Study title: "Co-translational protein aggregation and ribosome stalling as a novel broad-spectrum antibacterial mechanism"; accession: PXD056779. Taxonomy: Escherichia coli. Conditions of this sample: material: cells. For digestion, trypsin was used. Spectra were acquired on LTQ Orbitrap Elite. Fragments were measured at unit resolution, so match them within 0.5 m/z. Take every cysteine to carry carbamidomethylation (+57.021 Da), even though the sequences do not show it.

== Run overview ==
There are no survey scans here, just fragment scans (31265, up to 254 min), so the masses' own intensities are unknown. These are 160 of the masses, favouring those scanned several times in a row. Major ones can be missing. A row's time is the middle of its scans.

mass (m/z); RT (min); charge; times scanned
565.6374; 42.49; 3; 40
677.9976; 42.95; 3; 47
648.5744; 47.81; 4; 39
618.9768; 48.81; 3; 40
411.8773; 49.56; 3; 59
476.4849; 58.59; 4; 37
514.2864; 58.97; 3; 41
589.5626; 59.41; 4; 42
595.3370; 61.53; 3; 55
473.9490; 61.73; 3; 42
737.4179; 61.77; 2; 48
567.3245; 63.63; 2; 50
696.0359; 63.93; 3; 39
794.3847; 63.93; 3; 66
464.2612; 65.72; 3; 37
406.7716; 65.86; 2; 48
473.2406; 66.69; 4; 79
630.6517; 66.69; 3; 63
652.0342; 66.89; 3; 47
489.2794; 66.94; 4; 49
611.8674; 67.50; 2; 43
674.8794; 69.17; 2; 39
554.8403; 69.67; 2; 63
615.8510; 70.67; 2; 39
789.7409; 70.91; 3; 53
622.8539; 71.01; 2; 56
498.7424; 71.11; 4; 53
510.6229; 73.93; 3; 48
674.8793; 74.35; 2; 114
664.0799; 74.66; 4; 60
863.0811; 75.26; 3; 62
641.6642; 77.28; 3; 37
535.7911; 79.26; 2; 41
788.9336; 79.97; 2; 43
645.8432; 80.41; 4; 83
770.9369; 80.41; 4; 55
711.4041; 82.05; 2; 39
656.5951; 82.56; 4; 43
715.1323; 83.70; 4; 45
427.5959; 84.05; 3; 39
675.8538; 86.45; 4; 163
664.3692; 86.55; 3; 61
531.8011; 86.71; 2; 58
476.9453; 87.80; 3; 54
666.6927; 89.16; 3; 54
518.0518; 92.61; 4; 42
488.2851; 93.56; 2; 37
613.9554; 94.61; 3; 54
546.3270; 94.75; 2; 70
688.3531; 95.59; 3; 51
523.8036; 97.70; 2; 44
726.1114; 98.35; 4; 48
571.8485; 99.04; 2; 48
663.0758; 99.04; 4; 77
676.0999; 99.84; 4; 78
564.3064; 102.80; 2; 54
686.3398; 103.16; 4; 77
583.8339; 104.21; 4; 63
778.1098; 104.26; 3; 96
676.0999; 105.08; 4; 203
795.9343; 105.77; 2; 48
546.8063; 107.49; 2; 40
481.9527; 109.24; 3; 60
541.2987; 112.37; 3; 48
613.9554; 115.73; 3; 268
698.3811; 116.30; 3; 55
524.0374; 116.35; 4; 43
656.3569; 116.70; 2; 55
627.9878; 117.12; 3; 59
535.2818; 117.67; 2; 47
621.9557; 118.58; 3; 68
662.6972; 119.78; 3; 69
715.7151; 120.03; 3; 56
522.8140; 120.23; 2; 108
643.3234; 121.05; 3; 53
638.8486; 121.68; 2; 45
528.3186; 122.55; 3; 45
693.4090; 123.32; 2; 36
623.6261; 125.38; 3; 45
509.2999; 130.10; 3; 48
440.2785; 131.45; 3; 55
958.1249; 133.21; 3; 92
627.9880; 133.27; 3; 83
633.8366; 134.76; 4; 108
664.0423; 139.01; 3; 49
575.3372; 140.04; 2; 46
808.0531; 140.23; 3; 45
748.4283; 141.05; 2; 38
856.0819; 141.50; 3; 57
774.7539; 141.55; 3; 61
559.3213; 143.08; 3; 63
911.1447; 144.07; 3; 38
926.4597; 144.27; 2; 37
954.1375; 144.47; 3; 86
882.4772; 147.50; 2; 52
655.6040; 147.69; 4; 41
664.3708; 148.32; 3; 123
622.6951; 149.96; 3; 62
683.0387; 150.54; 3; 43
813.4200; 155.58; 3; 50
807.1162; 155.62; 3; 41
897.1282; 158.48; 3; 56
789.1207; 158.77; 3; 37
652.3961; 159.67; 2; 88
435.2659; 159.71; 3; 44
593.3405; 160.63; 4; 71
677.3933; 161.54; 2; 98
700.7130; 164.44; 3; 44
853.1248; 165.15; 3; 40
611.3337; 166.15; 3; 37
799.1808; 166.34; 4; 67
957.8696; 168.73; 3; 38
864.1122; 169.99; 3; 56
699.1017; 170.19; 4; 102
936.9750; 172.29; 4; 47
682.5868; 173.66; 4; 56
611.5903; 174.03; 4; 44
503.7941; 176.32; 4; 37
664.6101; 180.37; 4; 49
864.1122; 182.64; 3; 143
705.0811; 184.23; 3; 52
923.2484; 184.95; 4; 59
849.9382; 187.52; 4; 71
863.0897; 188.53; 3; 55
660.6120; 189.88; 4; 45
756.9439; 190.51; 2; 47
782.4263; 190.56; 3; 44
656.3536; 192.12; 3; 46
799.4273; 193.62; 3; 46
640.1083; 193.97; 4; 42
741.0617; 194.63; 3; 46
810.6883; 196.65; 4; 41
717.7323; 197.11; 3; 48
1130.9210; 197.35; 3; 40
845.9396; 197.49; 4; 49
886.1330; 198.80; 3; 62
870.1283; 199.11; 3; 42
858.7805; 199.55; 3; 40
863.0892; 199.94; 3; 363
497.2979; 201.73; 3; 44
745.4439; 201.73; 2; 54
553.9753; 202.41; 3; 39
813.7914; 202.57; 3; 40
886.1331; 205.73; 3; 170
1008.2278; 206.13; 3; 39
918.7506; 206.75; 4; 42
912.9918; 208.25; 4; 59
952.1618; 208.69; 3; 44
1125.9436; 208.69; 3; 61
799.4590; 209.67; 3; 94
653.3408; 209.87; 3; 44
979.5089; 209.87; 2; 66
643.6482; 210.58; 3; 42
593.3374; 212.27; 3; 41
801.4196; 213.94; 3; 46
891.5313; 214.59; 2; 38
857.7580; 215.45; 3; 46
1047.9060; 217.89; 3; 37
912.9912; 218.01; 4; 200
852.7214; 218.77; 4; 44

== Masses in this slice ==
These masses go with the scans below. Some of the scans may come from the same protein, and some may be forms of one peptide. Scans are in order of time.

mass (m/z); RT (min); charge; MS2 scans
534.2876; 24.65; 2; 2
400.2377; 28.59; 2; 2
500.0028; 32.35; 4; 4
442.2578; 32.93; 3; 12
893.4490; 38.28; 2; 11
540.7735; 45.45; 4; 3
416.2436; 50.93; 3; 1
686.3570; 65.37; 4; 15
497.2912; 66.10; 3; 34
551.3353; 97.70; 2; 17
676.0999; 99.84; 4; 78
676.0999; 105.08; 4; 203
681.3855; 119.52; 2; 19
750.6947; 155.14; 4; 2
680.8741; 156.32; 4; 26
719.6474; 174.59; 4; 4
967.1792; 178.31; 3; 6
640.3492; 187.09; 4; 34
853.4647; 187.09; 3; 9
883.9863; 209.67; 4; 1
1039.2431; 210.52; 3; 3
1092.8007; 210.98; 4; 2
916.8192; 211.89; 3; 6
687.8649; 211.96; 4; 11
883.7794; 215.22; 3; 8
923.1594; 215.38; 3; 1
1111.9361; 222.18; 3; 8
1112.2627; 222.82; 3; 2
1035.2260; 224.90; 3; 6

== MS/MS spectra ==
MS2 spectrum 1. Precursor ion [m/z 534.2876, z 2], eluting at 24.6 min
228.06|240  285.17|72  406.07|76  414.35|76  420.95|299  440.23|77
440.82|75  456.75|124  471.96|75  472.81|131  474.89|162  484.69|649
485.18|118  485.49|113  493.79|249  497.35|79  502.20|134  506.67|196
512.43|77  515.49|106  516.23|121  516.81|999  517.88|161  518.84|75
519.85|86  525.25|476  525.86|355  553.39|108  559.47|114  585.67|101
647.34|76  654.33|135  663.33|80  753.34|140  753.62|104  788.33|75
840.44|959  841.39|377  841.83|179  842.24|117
Peak identities: 228.06 -> b2, 406.07 -> y3, 414.35 -> b4, 420.95 -> y7++, 484.69 -> y8++, 497.35 -> b5-H2O, 515.49 -> b5, 525.25 -> p-H2O++, 553.39 -> y4, 654.33 -> y5, 753.34 -> y6, 840.44 -> y7, 841.39 -> y7 iso1
Suggested sequence: VKSVTFCAR
Posterior probability: 99%

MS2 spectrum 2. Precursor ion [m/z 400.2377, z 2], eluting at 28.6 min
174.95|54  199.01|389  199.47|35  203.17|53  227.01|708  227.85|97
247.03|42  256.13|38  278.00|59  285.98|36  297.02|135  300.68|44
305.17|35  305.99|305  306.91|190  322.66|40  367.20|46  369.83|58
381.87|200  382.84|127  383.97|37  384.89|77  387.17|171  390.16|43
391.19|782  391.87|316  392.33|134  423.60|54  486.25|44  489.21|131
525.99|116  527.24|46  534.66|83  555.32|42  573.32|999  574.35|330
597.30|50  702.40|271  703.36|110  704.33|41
Peak identities: 174.95 -> y1, 199.01 -> a2, 227.01 -> b2, 256.13 -> y2-H2O, 285.98 -> a3, 387.17 -> y3, 391.19 -> p-H2O++, 486.25 -> y4, 525.99 -> b5, 555.32 -> y5-H2O, 573.32 -> y5, 574.35 -> y5 iso1, 597.30 -> a6, 702.40 -> y6, 703.36 -> y6 iso1
Suggested sequence: PESVLVR
Posterior probability: 99%

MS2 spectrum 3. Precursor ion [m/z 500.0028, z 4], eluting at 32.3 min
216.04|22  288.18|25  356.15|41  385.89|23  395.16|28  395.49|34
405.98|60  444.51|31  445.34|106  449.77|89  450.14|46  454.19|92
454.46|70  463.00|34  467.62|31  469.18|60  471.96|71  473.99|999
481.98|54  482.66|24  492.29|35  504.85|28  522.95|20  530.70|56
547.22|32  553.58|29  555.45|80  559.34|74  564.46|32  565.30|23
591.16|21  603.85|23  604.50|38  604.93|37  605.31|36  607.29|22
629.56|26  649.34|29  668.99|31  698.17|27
Peak identities: no assignments
Suggested sequence: unknown

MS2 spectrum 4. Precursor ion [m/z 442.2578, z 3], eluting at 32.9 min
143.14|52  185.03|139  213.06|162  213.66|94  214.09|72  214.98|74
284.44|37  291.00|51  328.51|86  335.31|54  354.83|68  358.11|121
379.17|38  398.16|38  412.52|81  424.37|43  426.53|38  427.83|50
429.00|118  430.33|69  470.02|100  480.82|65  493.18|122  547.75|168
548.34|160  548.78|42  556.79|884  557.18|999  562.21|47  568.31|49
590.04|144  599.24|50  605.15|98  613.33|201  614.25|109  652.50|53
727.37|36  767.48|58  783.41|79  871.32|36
Peak identities: 328.51 -> b6++, 354.83 -> b7-H2O++, 412.52 -> b8++, 590.04 -> b11++, 599.24 -> y5
Suggested sequence: ELIAEVAPQRAK
Posterior probability: 90%

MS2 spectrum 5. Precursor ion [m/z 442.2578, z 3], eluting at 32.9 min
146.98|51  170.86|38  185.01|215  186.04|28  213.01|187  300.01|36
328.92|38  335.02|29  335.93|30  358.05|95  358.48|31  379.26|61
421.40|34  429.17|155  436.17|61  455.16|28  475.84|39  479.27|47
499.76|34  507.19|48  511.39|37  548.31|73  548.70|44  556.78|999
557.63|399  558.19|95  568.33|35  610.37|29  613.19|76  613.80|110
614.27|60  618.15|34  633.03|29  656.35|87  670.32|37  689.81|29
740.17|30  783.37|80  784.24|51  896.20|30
Peak identities: 146.98 -> y1, 335.93 -> y6++, 670.32 -> y6
Suggested sequence: ELIAEVAPQRAK
Posterior probability: 90%

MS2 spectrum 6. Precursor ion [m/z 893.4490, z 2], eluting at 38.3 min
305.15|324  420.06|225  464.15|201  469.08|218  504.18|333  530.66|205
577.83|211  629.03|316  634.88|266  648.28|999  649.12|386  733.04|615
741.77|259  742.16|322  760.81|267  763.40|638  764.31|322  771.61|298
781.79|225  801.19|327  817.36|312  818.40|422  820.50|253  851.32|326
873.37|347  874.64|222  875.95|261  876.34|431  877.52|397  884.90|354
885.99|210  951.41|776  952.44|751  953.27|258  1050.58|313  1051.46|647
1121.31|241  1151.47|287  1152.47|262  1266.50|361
Peak identities: 305.15 -> y3, 504.18 -> b5-H2O, 648.28 -> y7, 649.12 -> y7 iso1, 763.40 -> y8, 764.31 -> y8 iso1, 817.36 -> b8-H2O, 820.50 -> b17++, 951.41 -> y10, 1050.58 -> y11, 1121.31 -> b11-NH3, 1151.47 -> y12, 1152.47 -> y12 iso1
Suggested sequence: GFTSEITVTSN(+0.98)GKSASAK
Posterior probability: 75%

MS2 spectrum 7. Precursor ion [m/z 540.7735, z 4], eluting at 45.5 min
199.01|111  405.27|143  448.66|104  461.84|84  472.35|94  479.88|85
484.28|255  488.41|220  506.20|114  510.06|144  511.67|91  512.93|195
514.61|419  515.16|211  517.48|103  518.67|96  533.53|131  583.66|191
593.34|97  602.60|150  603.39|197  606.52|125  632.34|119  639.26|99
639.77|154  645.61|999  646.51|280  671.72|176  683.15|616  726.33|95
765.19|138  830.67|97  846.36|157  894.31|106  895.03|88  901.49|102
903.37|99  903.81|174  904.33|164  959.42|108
Peak identities: 472.35 -> y4, 484.28 -> b4-H2O, 603.39 -> b10++ or a5, 632.34 -> y5, 645.61 -> y16+++, 671.72 -> b11++, 683.15 -> y17+++, 765.19 -> b13++ or y13++, 901.49 -> b15++, 903.81 -> y15++
Suggested sequence: IIKFEGCYHGHADCLLVK
Posterior probability: 99%

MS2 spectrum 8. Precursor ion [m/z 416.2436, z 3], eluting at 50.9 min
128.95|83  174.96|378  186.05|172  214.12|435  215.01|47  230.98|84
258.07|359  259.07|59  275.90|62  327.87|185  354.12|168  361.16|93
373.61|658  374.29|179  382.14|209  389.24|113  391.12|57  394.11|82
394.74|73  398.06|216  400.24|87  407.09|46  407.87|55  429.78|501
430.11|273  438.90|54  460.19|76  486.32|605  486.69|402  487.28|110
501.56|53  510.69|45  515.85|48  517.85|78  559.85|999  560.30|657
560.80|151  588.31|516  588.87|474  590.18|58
Peak identities: 128.95 -> b2, 361.16 -> a4, 373.61 -> y11+++, 389.24 -> b4, 394.11 -> y8++, 429.78 -> y9++, 460.19 -> b5, 486.32 -> y10++, 559.85 -> y11++, 588.31 -> y12++
Suggested sequence: AGFLAAIAKGEAK
Posterior probability: 90%

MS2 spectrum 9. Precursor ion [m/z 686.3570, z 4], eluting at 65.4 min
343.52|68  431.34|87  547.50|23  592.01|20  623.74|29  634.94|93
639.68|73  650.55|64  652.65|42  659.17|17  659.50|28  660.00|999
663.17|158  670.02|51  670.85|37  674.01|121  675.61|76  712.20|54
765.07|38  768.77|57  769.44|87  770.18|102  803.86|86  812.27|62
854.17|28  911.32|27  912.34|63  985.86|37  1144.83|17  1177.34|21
Peak identities: 663.17 -> y12++ or y6, 768.77 -> y14++, 803.86 -> y15++, 911.32 -> y17++
Suggested sequence: (+42.01)-M(+15.99)FQQEVTITAPNGLHTRPAAQFVK
Posterior probability: 90%

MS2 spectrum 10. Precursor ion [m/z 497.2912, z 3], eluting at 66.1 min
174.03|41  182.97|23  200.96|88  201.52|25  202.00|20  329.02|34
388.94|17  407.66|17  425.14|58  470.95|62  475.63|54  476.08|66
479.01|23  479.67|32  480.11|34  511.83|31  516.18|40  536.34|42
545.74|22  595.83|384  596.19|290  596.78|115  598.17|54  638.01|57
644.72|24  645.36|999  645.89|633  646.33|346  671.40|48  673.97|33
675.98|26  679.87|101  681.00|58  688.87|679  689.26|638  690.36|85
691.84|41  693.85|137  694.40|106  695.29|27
Peak identities: 200.96 -> b2, 595.83 -> y12++, 645.36 -> y13++, 679.87 -> y14-H2O++, 688.87 -> y14++
Suggested sequence: ISVTSLISASAQGKK
Posterior probability: 90%

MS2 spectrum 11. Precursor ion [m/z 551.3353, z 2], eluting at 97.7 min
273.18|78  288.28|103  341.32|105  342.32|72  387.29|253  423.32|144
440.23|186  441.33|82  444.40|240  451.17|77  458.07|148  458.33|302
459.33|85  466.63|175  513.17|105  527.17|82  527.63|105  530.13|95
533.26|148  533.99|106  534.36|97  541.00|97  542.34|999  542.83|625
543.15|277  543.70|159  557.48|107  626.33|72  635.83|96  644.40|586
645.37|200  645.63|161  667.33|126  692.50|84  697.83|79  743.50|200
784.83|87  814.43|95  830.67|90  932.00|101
Peak identities: 288.28 -> y2, 341.32 -> b4-H2O, 387.29 -> y3, 440.23 -> b5-H2O, 444.40 -> y4, 458.33 -> b5, 459.33 -> b5 iso1, 466.63 -> y9++, 542.34 -> p-H2O++, 557.48 -> y5, 626.33 -> y6-H2O, 644.40 -> y6, 645.37 -> y6 iso1, 743.50 -> y7, 814.43 -> b9, 830.67 -> y8
Suggested sequence: GLTSVSLGVIR
Posterior probability: 99%

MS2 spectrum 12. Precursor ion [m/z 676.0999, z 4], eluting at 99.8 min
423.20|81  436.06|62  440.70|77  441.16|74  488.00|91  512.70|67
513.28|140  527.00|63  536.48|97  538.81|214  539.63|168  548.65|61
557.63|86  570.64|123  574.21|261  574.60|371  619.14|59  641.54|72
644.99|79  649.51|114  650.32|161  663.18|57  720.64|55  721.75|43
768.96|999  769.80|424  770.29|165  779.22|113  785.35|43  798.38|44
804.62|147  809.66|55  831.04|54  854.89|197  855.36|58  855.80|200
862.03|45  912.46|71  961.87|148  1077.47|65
Peak identities: no assignments
Suggested sequence: no confident match

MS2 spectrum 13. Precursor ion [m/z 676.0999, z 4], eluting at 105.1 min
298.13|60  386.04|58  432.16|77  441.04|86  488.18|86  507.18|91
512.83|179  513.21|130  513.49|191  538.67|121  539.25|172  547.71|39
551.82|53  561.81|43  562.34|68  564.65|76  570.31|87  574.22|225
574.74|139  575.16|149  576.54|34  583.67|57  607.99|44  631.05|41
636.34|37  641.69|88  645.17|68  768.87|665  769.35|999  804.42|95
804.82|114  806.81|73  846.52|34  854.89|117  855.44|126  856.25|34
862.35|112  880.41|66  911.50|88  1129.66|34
Peak identities: 513.21 -> y14+++, 570.31 -> y16+++, 769.35 -> y14++, 804.82 -> y15++, 855.44 -> y16++, 862.35 -> b7-H2O, 880.41 -> b7, 911.50 -> y17++
Suggested sequence: M(+15.99)FQQEVTITAPN(+0.98)GLHTRPAAQFVK
Posterior probability: 35%
Also possible: M(+15.99)FQQEVTITAPNGLHTRPAAQ(+0.98)FVK (confidence 5%)

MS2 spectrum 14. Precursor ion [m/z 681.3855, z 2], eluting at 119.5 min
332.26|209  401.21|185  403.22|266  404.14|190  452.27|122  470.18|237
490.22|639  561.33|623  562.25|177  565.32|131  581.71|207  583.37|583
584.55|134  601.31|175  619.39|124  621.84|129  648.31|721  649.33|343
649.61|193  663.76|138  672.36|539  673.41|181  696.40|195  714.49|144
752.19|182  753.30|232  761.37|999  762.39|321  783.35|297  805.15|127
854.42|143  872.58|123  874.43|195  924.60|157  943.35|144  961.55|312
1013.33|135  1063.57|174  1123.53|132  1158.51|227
Peak identities: 332.26 -> y3, 401.21 -> b4, 403.22 -> y4, 470.18 -> b5-H2O, 490.22 -> y5, 561.33 -> y6, 562.25 -> y6 iso1, 583.37 -> b6-H2O, 584.55 -> b6-H2O iso1, 601.31 -> b6, 648.31 -> y7, 649.33 -> y7 iso1, 672.36 -> p-H2O++, 696.40 -> b7-H2O, 714.49 -> b7, 761.37 -> y8, 762.39 -> y8 iso1, 783.35 -> b8-H2O, 854.42 -> b9-H2O, 872.58 -> b9, 874.43 -> y9, 961.55 -> y10, 1158.51 -> b12
Suggested sequence: ISVTSLISASAQGK
Posterior probability: 99%

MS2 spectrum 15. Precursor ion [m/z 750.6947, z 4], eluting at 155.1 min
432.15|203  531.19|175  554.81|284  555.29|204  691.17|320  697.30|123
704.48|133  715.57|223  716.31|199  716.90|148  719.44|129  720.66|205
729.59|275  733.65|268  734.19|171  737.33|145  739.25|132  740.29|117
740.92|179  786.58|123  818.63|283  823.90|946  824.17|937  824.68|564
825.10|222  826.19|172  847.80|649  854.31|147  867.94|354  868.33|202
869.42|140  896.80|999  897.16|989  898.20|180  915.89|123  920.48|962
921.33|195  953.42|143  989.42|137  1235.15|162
Peak identities: 531.19 -> b6, 786.58 -> y7, 818.63 -> y15++, 823.90 -> y23+++, 847.80 -> y24+++, 867.94 -> y16++, 896.80 -> y25+++, 920.48 -> y26+++, 953.42 -> y27+++, 989.42 -> y18++, 1235.15 -> y23++
Suggested sequence: AAVAFAPGKPLEIVEIDVAPPKKGEVLIK
Posterior probability: 90%

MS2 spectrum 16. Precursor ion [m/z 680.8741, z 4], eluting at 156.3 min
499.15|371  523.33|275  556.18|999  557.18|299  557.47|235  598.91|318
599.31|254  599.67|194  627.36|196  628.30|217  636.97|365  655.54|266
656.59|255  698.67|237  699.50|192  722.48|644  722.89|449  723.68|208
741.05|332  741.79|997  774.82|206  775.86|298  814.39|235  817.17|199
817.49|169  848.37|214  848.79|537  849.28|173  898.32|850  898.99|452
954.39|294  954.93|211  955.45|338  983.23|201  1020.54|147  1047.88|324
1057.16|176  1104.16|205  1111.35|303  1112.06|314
Peak identities: 499.15 -> y4, 556.18 -> y5, 557.18 -> y5 iso1, 599.31 -> b17+++, 627.36 -> y6, 636.97 -> b18+++, 722.48 -> b21+++, 741.79 -> b22+++, 848.79 -> b16++, 898.32 -> b17++, 954.39 -> b18++, 983.23 -> b19++, 1047.88 -> b20++, 1112.06 -> b22++
Suggested sequence: LLKQGFELDATHGTAIVLGEAGINPR
Posterior probability: 90%

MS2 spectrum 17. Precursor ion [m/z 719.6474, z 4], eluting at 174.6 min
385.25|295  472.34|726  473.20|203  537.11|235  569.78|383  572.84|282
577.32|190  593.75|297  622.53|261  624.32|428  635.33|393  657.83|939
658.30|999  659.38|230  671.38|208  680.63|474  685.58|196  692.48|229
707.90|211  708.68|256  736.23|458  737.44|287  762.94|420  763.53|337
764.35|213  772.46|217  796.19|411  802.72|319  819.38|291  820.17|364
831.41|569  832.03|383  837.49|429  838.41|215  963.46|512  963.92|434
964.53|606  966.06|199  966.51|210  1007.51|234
Peak identities: 385.25 -> y3, 472.34 -> y4, 473.20 -> y4 iso1, 572.84 -> b10++, 622.53 -> b11++, 635.33 -> y5, 657.83 -> b12++, 680.63 -> b19+++, 762.94 -> b14++, 772.46 -> y14-H2O++, 819.38 -> b15++ or y7-H2O, 831.41 -> b23+++, 837.49 -> y7, 838.41 -> y7 iso1, 963.46 -> b18++, 1007.51 -> y9
Suggested sequence: IRHPQEQLAAVAPLLCAGITTYSPLR
Posterior probability: 99%

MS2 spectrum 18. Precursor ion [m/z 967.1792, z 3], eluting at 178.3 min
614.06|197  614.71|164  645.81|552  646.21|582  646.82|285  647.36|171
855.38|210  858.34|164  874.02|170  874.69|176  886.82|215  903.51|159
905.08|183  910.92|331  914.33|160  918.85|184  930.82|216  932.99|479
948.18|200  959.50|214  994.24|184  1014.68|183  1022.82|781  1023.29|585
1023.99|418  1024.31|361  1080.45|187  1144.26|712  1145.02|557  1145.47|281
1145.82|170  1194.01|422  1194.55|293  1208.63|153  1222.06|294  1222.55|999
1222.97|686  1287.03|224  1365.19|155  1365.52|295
Peak identities: 645.81 -> y11++, 855.38 -> b9, 874.02 -> y15++, 910.92 -> y26+++, 918.85 -> b19++, 930.82 -> y16++, 1022.82 -> y19++, 1144.26 -> y21++, 1194.01 -> y22++, 1222.55 -> y23++, 1365.52 -> y26++
Suggested sequence: VAASQGVELGAGIEIVDPEVVRESYVGR
Posterior probability: 90%

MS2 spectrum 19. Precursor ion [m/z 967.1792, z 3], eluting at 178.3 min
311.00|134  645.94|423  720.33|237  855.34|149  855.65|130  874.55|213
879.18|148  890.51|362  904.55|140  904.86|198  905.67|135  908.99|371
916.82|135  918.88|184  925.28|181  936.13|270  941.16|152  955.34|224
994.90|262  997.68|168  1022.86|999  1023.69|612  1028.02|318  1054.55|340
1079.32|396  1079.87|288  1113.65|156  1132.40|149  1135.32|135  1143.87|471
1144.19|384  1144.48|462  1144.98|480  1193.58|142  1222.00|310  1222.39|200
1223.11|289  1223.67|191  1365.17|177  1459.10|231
Same precursor as scan 18 and at about the same time. Recurring here: scan 18's b9, b19++, y11++, y19++, y21++ and y26++.
Peak identities: 645.94 -> y11++, 720.33 -> y20+++, 855.34 -> b9, 918.88 -> b19++, 994.90 -> y18++, 1022.86 -> y19++, 1079.32 -> y20++, 1135.32 -> y21-H2O++, 1143.87 -> y21++, 1193.58 -> y10, 1222.00 -> y23++, 1365.17 -> y26++
Suggested sequence: VAASQGVELGAGIEIVDPEVVRESYVGR
Posterior probability: 90%

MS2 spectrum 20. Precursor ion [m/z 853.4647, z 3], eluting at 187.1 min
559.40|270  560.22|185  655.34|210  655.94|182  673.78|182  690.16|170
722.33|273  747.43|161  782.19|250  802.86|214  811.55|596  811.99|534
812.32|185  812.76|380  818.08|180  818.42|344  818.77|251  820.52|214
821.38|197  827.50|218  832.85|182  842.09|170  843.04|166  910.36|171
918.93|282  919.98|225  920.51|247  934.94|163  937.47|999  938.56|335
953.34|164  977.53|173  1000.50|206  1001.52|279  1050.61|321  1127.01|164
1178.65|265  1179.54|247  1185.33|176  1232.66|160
Peak identities: 559.40 -> y5, 655.34 -> b11++, 722.33 -> y6, 811.55 -> b14++, 918.93 -> b16++, 920.51 -> y8-NH3, 937.47 -> y8, 938.56 -> y8 iso1, 1000.50 -> b17++, 1050.61 -> y9, 1178.65 -> y10, 1179.54 -> y10 iso1, 1232.66 -> y11-NH3
Suggested sequence: VDLNRPMKEILAQLSQYPVSTR
Posterior probability: 90%

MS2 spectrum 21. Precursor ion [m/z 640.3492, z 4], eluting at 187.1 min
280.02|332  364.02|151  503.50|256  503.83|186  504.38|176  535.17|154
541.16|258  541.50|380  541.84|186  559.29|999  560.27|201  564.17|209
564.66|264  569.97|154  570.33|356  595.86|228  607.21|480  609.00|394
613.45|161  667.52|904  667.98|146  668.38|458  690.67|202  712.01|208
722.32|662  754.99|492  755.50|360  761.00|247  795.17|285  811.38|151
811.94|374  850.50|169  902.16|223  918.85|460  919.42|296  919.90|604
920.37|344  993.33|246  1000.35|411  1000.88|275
Same neutral mass as scan 20, in a different charge state and at about the same time. The peaks in common include that scan's b14++, b16++, b17++, y5 and y6.
Peak identities: 503.83 -> b13+++, 541.50 -> b14+++, 559.29 -> y5, 560.27 -> y5 iso1, 570.33 -> b15+++ or a5, 667.52 -> b17+++, 722.32 -> y6, 754.99 -> b13++, 811.94 -> b14++, 850.50 -> y7, 918.85 -> b16++, 1000.35 -> b17++
Suggested sequence: VDLNRPMKEILAQLSQYPVSTR
Posterior probability: 90%

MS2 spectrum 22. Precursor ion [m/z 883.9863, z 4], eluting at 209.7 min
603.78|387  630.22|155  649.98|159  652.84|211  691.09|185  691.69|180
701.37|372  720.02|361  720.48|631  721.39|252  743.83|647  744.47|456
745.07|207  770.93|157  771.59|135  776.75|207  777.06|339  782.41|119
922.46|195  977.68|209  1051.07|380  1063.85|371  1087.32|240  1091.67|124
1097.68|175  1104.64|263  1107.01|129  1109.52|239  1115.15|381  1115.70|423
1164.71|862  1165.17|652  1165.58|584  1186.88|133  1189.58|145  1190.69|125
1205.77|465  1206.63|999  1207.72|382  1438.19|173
Peak identities: 652.84 -> y11++, 701.37 -> b20+++, 720.48 -> b21+++, 743.83 -> b22+++, 777.06 -> b23+++, 922.46 -> y8, 1051.07 -> b20++, 1063.85 -> y20++, 1091.67 -> y9-NH3, 1115.15 -> b22++, 1164.71 -> b23++, 1205.77 -> y10
Suggested sequence: AKVNNVDPAKLQESSPLPVLGAVPWSFDLIATR
Posterior probability: 60%

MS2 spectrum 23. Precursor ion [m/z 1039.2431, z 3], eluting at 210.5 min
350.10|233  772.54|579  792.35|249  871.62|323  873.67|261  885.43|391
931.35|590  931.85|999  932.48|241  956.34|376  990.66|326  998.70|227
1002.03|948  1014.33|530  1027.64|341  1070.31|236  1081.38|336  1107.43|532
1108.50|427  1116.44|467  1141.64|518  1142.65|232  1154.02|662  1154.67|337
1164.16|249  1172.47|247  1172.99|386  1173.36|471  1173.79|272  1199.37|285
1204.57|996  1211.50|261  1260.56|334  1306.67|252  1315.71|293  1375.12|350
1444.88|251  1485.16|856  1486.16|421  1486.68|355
Peak identities: 350.10 -> b4-H2O, 772.54 -> y7, 792.35 -> b8-H2O or y15++, 873.67 -> b16++ or y24+++, 885.43 -> y8, 931.85 -> b17++, 956.34 -> y9, 1027.64 -> y10, 1116.44 -> b21++, 1141.64 -> y11, 1142.65 -> y11 iso1, 1154.02 -> y21++, 1172.99 -> b22++, 1199.37 -> b23-H2O++, 1204.57 -> y22++, 1260.56 -> y23++, 1306.67 -> b25-NH3++ or b25-H2O++, 1375.12 -> y25++, 1485.16 -> b28++
Suggested sequence: APQAEVLTPGYKYNLTDINAAIALTQLVK
Posterior probability: 90%

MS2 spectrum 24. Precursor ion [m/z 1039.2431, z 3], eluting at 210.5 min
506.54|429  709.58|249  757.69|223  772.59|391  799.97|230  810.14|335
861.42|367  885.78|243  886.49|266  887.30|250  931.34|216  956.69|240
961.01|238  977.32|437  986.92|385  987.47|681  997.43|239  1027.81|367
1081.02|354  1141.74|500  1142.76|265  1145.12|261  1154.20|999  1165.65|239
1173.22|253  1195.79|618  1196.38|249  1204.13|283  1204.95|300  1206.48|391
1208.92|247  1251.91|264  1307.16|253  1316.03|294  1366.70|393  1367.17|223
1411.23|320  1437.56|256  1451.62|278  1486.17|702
The same precursor as scan 23 and at about the same time. Recurring here: that scan's y7, y8, y9, y10, y11 and y22++.
Peak identities: 709.58 -> b7, 772.59 -> y7, 885.78 -> y8, 931.34 -> y17++ or b17++, 956.69 -> y9, 1027.81 -> y10, 1081.02 -> b20++, 1141.74 -> y11, 1142.76 -> y11 iso1, 1204.13 -> y22++, 1251.91 -> y23-H2O++
Suggested sequence: APQAEVLTPGYKYNLTDINAAIALTQLVK
Posterior probability: 90%

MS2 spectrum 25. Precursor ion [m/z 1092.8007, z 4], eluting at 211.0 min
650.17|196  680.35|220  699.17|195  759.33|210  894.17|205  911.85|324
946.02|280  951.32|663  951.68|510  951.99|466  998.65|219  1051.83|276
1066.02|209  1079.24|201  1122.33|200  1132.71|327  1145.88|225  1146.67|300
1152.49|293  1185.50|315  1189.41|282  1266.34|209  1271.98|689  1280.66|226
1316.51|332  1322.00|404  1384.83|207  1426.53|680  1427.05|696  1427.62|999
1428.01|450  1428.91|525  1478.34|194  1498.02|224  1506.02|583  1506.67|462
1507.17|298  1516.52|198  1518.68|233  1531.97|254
Peak identities: 680.35 -> b14++, 759.33 -> b16++, 951.68 -> y24+++, 1066.02 -> y28+++, 1322.00 -> y22++, 1427.05 -> y24++, 1427.62 -> b29++, 1506.02 -> y26++, 1516.52 -> b16
Suggested sequence: NSDGKLAIVSTSNAGTPLTTDATPLLTVDVWEHAYYIDYR
Posterior probability: 60%

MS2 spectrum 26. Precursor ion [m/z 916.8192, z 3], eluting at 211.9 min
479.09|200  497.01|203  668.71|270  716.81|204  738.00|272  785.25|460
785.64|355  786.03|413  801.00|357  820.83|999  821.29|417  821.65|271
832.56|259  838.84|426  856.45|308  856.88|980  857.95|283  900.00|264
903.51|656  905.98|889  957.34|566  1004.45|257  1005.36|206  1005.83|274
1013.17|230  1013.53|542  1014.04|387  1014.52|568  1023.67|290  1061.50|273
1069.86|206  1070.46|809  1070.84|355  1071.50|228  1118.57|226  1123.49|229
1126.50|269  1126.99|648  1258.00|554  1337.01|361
Peak identities: 479.09 -> b4-H2O, 497.01 -> b4, 668.71 -> y11++, 785.25 -> y13++, 820.83 -> b15++ or y14++, 838.84 -> y22+++, 856.88 -> y15++, 905.98 -> y16++, 1013.53 -> y18++, 1070.46 -> y19++, 1126.99 -> y20++, 1258.00 -> y22++
Suggested sequence: SFDFILNTVAAPHNLDDFTTLLKR
Posterior probability: 90%

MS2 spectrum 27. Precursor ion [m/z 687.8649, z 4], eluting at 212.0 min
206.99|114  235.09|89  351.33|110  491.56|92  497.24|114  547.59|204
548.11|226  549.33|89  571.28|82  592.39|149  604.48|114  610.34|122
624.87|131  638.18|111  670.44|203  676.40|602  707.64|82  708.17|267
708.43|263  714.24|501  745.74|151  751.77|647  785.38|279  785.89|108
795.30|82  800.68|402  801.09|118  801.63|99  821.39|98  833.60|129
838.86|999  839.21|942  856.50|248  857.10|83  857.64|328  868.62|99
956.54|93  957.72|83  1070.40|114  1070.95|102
Same neutral mass as scan 26, in a different charge state and at about the same time. Shared peaks include that scan's b4, y13++, y15++, y19++ and y22+++.
Peak identities: 206.99 -> a2, 235.09 -> b2, 497.24 -> b4, 592.39 -> b5-H2O, 604.48 -> y16+++, 610.34 -> b5, 638.18 -> y17+++, 676.40 -> y18+++, 707.64 -> b13++, 751.77 -> y20+++, 785.38 -> y13++, 800.68 -> y21+++, 821.39 -> y14++ or b15++, 838.86 -> y22+++, 856.50 -> y15++, 956.54 -> y17++, 1070.40 -> y19++
Suggested sequence: SFDFILNTVAAPHNLDDFTTLLKR
Posterior probability: 99%

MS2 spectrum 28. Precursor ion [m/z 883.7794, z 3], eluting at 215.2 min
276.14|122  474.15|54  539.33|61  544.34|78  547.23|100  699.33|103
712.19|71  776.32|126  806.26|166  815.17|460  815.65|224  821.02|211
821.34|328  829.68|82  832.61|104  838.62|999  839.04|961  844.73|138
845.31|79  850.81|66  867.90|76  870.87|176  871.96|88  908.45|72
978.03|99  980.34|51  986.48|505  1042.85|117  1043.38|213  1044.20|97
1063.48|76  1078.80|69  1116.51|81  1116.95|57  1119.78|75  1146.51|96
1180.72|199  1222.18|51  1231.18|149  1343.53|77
Peak identities: 547.23 -> y5-H2O, 806.26 -> b13-H2O++, 815.17 -> b13++, 850.81 -> b14++, 908.45 -> b15++, 980.34 -> b8, 986.48 -> b17++, 1043.38 -> b18++, 1116.51 -> b19++, 1180.72 -> b20++, 1222.18 -> b21-H2O++, 1231.18 -> b21++
Suggested sequence: YLNFNQLSQYTEKADGVIFQTAV
Posterior probability: 90%

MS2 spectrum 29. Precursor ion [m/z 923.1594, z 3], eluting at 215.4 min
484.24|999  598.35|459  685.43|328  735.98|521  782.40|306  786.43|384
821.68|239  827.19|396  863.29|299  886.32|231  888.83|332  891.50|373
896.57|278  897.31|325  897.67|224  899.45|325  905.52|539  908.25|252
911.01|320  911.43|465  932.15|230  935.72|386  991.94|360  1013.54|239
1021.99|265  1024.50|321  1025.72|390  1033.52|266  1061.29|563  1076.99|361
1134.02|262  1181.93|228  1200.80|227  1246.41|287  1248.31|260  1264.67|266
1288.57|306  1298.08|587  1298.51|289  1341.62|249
Peak identities: 484.24 -> y4, 598.35 -> y5, 685.43 -> y6, 786.43 -> y7, 821.68 -> y17++, 899.45 -> y8, 991.94 -> b22++, 1025.72 -> b11, 1033.52 -> b23-H2O++ or b23-NH3++, 1134.02 -> b25-H2O++ or b25-NH3++, 1298.51 -> y12, 1341.62 -> b15
Suggested sequence: AGIPAGVFNVVTGSAGAVGNELTSNPLVR
Posterior probability: 90%

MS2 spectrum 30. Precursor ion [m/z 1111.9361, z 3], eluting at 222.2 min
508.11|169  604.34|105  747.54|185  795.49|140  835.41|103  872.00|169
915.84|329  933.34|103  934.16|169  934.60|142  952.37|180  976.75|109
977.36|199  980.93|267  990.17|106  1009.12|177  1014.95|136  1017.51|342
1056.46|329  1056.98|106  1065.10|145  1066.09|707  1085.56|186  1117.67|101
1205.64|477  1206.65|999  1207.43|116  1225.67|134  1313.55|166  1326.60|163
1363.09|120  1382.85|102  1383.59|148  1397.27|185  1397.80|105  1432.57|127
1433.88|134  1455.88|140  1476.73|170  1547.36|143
Peak identities: 835.41 -> y7, 934.60 -> b9-NH3, 976.75 -> y18++, 1056.46 -> b21-H2O++ or b21-NH3++, 1065.10 -> b21++, 1205.64 -> y10, 1206.65 -> b23++, 1382.85 -> b13, 1432.57 -> y13
Suggested sequence: VNNVDPAKLQESSPLPVLGAVPWSFDLIATR
Posterior probability: 60%

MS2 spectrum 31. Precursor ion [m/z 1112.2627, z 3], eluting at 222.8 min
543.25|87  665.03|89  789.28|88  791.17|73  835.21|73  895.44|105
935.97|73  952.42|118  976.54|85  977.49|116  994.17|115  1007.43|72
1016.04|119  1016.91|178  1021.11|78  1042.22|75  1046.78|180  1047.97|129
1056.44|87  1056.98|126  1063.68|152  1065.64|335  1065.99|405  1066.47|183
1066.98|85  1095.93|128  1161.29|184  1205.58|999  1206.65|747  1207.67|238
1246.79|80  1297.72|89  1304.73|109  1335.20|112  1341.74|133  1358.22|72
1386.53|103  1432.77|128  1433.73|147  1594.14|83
Peak identities: 543.25 -> b5, 835.21 -> y7, 895.44 -> b17++, 952.42 -> b9, 976.54 -> y18++, 1016.04 -> b20++, 1063.68 -> y20++, 1065.99 -> b21++, 1205.58 -> y10, 1206.65 -> y10 iso1, 1304.73 -> y11, 1432.77 -> y13
Suggested sequence: VN(+0.98)NVDPAKLQESSPLPVLGAVPWSFDLIATR
Posterior probability: 40%
Also possible: VNN(+0.98)VDPAKLQESSPLPVLGAVPWSFDLIATR (confidence 40%)

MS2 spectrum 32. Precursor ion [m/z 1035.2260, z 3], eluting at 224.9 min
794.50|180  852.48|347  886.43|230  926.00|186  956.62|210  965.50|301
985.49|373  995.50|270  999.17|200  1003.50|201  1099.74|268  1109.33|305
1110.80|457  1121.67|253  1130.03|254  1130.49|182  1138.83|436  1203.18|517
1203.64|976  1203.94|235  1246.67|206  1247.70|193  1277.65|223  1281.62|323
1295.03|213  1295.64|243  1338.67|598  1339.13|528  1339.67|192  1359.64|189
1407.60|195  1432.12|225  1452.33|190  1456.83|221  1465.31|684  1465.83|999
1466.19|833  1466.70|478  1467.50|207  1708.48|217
Peak identities: 794.50 -> y12++, 886.43 -> y7, 926.00 -> y23+++, 956.62 -> y15-H2O++, 965.50 -> y15++, 985.49 -> y8, 1003.50 -> b18++, 1109.33 -> b20++, 1130.03 -> y18++, 1203.64 -> y19++, 1281.62 -> y21++, 1295.03 -> b23++, 1338.67 -> y22++, 1359.64 -> b24++, 1432.12 -> y24++, 1465.31 -> b26++
Suggested sequence: AGLSVDGVFNLTNIDRWFLVQIEELVR
Posterior probability: 99%

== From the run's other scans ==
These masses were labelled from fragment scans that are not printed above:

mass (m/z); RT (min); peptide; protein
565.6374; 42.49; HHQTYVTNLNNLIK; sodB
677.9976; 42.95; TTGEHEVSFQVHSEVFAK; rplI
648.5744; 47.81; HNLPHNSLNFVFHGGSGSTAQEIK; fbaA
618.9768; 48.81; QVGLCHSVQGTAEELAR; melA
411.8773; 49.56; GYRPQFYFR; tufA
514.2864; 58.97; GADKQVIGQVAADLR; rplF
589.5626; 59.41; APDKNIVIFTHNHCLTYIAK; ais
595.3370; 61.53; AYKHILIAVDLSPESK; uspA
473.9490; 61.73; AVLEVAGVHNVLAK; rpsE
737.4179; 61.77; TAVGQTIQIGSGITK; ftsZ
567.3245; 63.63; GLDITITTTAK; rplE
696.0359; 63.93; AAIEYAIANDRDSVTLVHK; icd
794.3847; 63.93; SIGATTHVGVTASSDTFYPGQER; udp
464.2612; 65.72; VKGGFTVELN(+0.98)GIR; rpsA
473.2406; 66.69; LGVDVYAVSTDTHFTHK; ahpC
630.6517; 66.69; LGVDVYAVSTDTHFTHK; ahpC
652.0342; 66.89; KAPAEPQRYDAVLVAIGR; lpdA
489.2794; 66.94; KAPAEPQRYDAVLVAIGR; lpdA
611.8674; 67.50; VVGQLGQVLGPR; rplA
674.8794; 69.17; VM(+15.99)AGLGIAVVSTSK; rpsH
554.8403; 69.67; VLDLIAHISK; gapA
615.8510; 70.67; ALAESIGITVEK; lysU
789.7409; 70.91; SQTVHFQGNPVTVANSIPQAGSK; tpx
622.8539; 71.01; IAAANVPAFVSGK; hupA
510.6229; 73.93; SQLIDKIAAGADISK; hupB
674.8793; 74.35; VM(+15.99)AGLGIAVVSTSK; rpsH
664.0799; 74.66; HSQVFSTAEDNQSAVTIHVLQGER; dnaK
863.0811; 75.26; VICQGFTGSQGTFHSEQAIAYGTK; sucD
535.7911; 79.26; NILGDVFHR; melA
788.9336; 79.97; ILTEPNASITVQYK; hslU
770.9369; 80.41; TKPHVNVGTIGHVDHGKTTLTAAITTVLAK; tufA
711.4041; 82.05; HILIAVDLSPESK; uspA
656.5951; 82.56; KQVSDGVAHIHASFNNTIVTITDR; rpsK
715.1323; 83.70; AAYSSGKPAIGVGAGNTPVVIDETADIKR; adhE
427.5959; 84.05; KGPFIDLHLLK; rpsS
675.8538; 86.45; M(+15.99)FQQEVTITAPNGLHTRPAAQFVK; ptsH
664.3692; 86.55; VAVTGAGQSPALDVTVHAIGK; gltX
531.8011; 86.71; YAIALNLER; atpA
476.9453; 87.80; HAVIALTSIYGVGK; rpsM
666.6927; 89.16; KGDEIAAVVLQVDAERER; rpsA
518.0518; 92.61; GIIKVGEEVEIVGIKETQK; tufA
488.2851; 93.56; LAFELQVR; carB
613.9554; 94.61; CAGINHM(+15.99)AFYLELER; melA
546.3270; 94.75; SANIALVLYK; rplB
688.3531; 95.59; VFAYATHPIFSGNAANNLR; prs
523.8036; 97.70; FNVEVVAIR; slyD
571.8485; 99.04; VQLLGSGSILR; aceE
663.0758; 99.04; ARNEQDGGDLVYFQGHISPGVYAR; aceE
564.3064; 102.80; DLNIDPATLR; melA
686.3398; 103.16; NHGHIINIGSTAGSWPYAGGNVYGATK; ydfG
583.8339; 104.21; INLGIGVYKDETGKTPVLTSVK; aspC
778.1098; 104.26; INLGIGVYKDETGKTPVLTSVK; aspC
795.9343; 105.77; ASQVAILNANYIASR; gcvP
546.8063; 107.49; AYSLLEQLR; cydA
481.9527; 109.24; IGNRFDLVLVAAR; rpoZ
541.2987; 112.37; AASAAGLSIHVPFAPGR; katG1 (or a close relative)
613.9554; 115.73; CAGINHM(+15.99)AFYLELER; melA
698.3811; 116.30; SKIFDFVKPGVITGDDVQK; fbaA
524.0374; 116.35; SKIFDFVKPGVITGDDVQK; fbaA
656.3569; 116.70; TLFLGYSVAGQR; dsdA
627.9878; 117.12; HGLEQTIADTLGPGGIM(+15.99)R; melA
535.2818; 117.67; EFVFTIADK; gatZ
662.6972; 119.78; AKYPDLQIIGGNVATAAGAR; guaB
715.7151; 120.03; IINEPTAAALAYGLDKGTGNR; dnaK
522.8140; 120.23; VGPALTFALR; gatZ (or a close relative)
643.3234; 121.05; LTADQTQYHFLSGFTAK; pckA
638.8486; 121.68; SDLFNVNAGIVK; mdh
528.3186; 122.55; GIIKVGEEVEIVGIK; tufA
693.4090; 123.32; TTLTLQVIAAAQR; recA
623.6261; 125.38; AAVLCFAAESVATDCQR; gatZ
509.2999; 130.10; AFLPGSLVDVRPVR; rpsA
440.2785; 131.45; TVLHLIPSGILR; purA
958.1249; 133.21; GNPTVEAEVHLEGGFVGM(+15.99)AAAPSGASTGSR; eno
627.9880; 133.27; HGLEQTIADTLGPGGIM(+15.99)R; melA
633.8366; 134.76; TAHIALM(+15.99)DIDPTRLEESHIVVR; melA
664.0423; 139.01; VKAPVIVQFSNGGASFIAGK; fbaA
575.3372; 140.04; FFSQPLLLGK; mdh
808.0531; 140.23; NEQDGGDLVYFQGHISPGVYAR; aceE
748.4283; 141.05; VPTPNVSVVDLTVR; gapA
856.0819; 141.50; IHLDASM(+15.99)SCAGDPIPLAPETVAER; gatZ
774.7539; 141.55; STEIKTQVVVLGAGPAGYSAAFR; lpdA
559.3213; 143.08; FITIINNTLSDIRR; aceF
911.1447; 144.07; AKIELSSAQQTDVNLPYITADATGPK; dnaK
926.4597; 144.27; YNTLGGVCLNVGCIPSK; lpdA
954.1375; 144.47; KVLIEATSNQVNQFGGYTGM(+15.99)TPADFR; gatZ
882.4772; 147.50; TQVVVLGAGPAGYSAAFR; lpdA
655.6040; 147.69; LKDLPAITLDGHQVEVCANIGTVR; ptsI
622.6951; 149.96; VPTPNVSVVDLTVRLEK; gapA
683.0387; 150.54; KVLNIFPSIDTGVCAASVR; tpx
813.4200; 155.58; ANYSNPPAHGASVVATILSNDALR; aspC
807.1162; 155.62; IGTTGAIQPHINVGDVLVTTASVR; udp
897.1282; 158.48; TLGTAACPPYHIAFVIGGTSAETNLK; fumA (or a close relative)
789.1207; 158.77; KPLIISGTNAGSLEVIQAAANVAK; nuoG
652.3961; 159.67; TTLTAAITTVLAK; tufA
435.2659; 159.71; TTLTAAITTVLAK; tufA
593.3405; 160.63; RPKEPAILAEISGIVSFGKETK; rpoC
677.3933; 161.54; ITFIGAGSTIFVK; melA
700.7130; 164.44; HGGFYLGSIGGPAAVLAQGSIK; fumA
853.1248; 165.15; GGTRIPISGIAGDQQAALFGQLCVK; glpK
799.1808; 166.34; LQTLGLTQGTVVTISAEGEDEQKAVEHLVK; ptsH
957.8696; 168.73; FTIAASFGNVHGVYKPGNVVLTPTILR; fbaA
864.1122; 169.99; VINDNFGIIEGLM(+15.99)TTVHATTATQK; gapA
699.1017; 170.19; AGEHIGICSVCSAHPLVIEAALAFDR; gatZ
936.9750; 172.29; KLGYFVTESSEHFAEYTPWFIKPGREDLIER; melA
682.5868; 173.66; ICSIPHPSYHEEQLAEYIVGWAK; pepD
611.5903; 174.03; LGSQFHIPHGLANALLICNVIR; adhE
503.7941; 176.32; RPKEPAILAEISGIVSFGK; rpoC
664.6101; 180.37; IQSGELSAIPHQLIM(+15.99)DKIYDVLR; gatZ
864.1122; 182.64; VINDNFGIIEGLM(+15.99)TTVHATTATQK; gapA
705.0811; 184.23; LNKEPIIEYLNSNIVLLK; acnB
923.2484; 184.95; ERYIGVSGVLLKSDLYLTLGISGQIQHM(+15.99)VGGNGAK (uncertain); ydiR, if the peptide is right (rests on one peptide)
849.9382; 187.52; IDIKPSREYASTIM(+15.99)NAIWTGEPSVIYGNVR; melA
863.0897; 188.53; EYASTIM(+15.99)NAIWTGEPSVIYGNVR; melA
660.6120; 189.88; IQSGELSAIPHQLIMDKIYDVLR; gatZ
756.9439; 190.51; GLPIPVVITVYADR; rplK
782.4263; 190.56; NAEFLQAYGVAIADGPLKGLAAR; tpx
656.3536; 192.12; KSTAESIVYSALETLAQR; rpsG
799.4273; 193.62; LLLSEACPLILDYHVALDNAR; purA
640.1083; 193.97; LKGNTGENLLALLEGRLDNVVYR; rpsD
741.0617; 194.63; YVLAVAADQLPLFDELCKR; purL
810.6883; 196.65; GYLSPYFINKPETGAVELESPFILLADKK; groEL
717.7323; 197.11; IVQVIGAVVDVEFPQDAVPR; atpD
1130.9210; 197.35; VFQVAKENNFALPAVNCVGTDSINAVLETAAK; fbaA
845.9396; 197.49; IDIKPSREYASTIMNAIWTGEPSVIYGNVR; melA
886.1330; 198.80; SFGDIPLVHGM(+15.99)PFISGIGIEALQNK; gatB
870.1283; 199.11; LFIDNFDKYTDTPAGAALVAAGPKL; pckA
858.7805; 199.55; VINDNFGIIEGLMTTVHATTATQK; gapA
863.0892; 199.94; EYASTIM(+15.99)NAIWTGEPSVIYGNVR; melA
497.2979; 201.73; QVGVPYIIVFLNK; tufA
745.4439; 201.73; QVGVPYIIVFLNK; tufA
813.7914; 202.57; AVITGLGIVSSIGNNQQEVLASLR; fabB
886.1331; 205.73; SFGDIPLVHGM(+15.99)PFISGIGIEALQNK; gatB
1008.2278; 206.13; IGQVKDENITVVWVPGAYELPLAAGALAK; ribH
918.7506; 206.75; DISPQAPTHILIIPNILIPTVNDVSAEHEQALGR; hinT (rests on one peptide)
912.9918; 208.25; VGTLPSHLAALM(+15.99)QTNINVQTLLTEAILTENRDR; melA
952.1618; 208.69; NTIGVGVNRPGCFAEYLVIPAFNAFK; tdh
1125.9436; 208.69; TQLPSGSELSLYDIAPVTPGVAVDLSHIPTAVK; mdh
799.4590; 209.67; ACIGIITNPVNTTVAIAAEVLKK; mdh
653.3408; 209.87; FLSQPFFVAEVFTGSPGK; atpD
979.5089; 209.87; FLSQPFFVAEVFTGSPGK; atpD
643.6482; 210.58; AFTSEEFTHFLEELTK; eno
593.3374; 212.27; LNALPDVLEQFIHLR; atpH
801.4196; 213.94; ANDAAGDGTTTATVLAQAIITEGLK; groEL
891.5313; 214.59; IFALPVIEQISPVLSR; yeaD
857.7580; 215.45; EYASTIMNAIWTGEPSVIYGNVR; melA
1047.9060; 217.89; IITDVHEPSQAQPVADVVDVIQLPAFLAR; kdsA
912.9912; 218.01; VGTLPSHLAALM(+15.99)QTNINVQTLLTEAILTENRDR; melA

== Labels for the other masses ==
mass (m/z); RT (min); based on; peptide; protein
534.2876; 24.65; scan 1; VKSVTFCAR; pta
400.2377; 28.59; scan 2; PESVLVR; acnB
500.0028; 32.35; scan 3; unlabelled; -
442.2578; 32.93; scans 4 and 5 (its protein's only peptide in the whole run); ELIAEVAPQRAK; speF (rests on one peptide)
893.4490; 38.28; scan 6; GFTSEITVTSN(+0.98)GKSASAK (uncertain); ptsH, if the peptide is right
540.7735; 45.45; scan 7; IIKFEGCYHGHADCLLVK; hemL
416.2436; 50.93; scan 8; AGFLAAIAKGEAK; acnB
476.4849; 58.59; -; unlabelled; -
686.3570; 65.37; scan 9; (+42.01)-M(+15.99)FQQEVTITAPNGLHTRPAAQFVK; ptsH
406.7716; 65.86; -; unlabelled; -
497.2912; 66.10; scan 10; ISVTSLISASAQGKK; usg
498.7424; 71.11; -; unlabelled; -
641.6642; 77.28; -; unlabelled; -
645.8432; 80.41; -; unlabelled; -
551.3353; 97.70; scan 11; GLTSVSLGVIR; pta
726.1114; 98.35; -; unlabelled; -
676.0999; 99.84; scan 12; unlabelled; -
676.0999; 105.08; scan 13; M(+15.99)FQQEVTITAPN(+0.98)GLHTRPAAQFVK (only a guess); ptsH, if the peptide is right
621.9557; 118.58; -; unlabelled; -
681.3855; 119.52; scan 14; ISVTSLISASAQGK; usg
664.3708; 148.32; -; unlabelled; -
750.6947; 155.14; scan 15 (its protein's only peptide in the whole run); AAVAFAPGKPLEIVEIDVAPPKKGEVLIK; frmA (rests on one peptide)
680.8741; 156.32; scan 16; LLKQGFELDATHGTAIVLGEAGINPR; carB
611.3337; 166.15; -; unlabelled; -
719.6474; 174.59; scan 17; IRHPQEQLAAVAPLLCAGITTYSPLR; yahK
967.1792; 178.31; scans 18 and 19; VAASQGVELGAGIEIVDPEVVRESYVGR; pta
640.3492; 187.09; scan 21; VDLNRPMKEILAQLSQYPVSTR; fumA (or a close relative)
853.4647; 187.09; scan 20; VDLNRPMKEILAQLSQYPVSTR; fumA (or a close relative)
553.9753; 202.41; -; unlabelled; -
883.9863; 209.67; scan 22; AKVNNVDPAKLQESSPLPVLGAVPWSFDLIATR (uncertain); pta, if the peptide is right
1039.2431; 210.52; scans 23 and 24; APQAEVLTPGYKYNLTDINAAIALTQLVK; arnB
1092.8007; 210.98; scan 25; NSDGKLAIVSTSNAGTPLTTDATPLLTVDVWEHAYYIDYR (uncertain); sodB, if the peptide is right
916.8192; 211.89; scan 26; SFDFILNTVAAPHNLDDFTTLLKR; yahK
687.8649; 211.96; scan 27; SFDFILNTVAAPHNLDDFTTLLKR; yahK
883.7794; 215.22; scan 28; YLNFNQLSQYTEKADGVIFQTAV; acnB
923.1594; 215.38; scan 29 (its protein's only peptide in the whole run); AGIPAGVFNVVTGSAGAVGNELTSNPLVR; gabD (rests on one peptide)
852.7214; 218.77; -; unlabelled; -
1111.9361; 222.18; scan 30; VNNVDPAKLQESSPLPVLGAVPWSFDLIATR (uncertain); pta, if the peptide is right
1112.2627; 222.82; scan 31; VN(+0.98)NVDPAKLQESSPLPVLGAVPWSFDLIATR (only a guess); pta, if the peptide is right
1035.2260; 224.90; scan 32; AGLSVDGVFNLTNIDRWFLVQIEELVR; carB

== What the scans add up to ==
- Scans 1, 11, 18 and 19: 3 peptides of Phosphate acetyltransferase (pta, P0A9M8). These scans cover residues 15-25, 254-262 and 444-471 of its 714 residues. Scans 22, 30 and 31 may belong here too.
- Scans 2, 8 and 28: 3 peptides of Aconitate hydratase B (acnB, P36683). These scans cover residues 65-77, 529-535 and 843-865 of its 865 residues.
- Scans 10 and 14: 2 peptides of USG-1 protein (usg, P08390). These scans cover residues 153-167 of its 337 residues.
- Scans 16 and 32: 2 peptides of Carbamoyl phosphate synthase large chain (carB, P63737). These scans cover residues 445-471 and 964-989 of its 1073 residues.
- Scans 17, 26 and 27: 2 peptides of Aldehyde reductase YahK (yahK, P75691). These scans cover residues 143-168 and 237-260 of its 349 residues.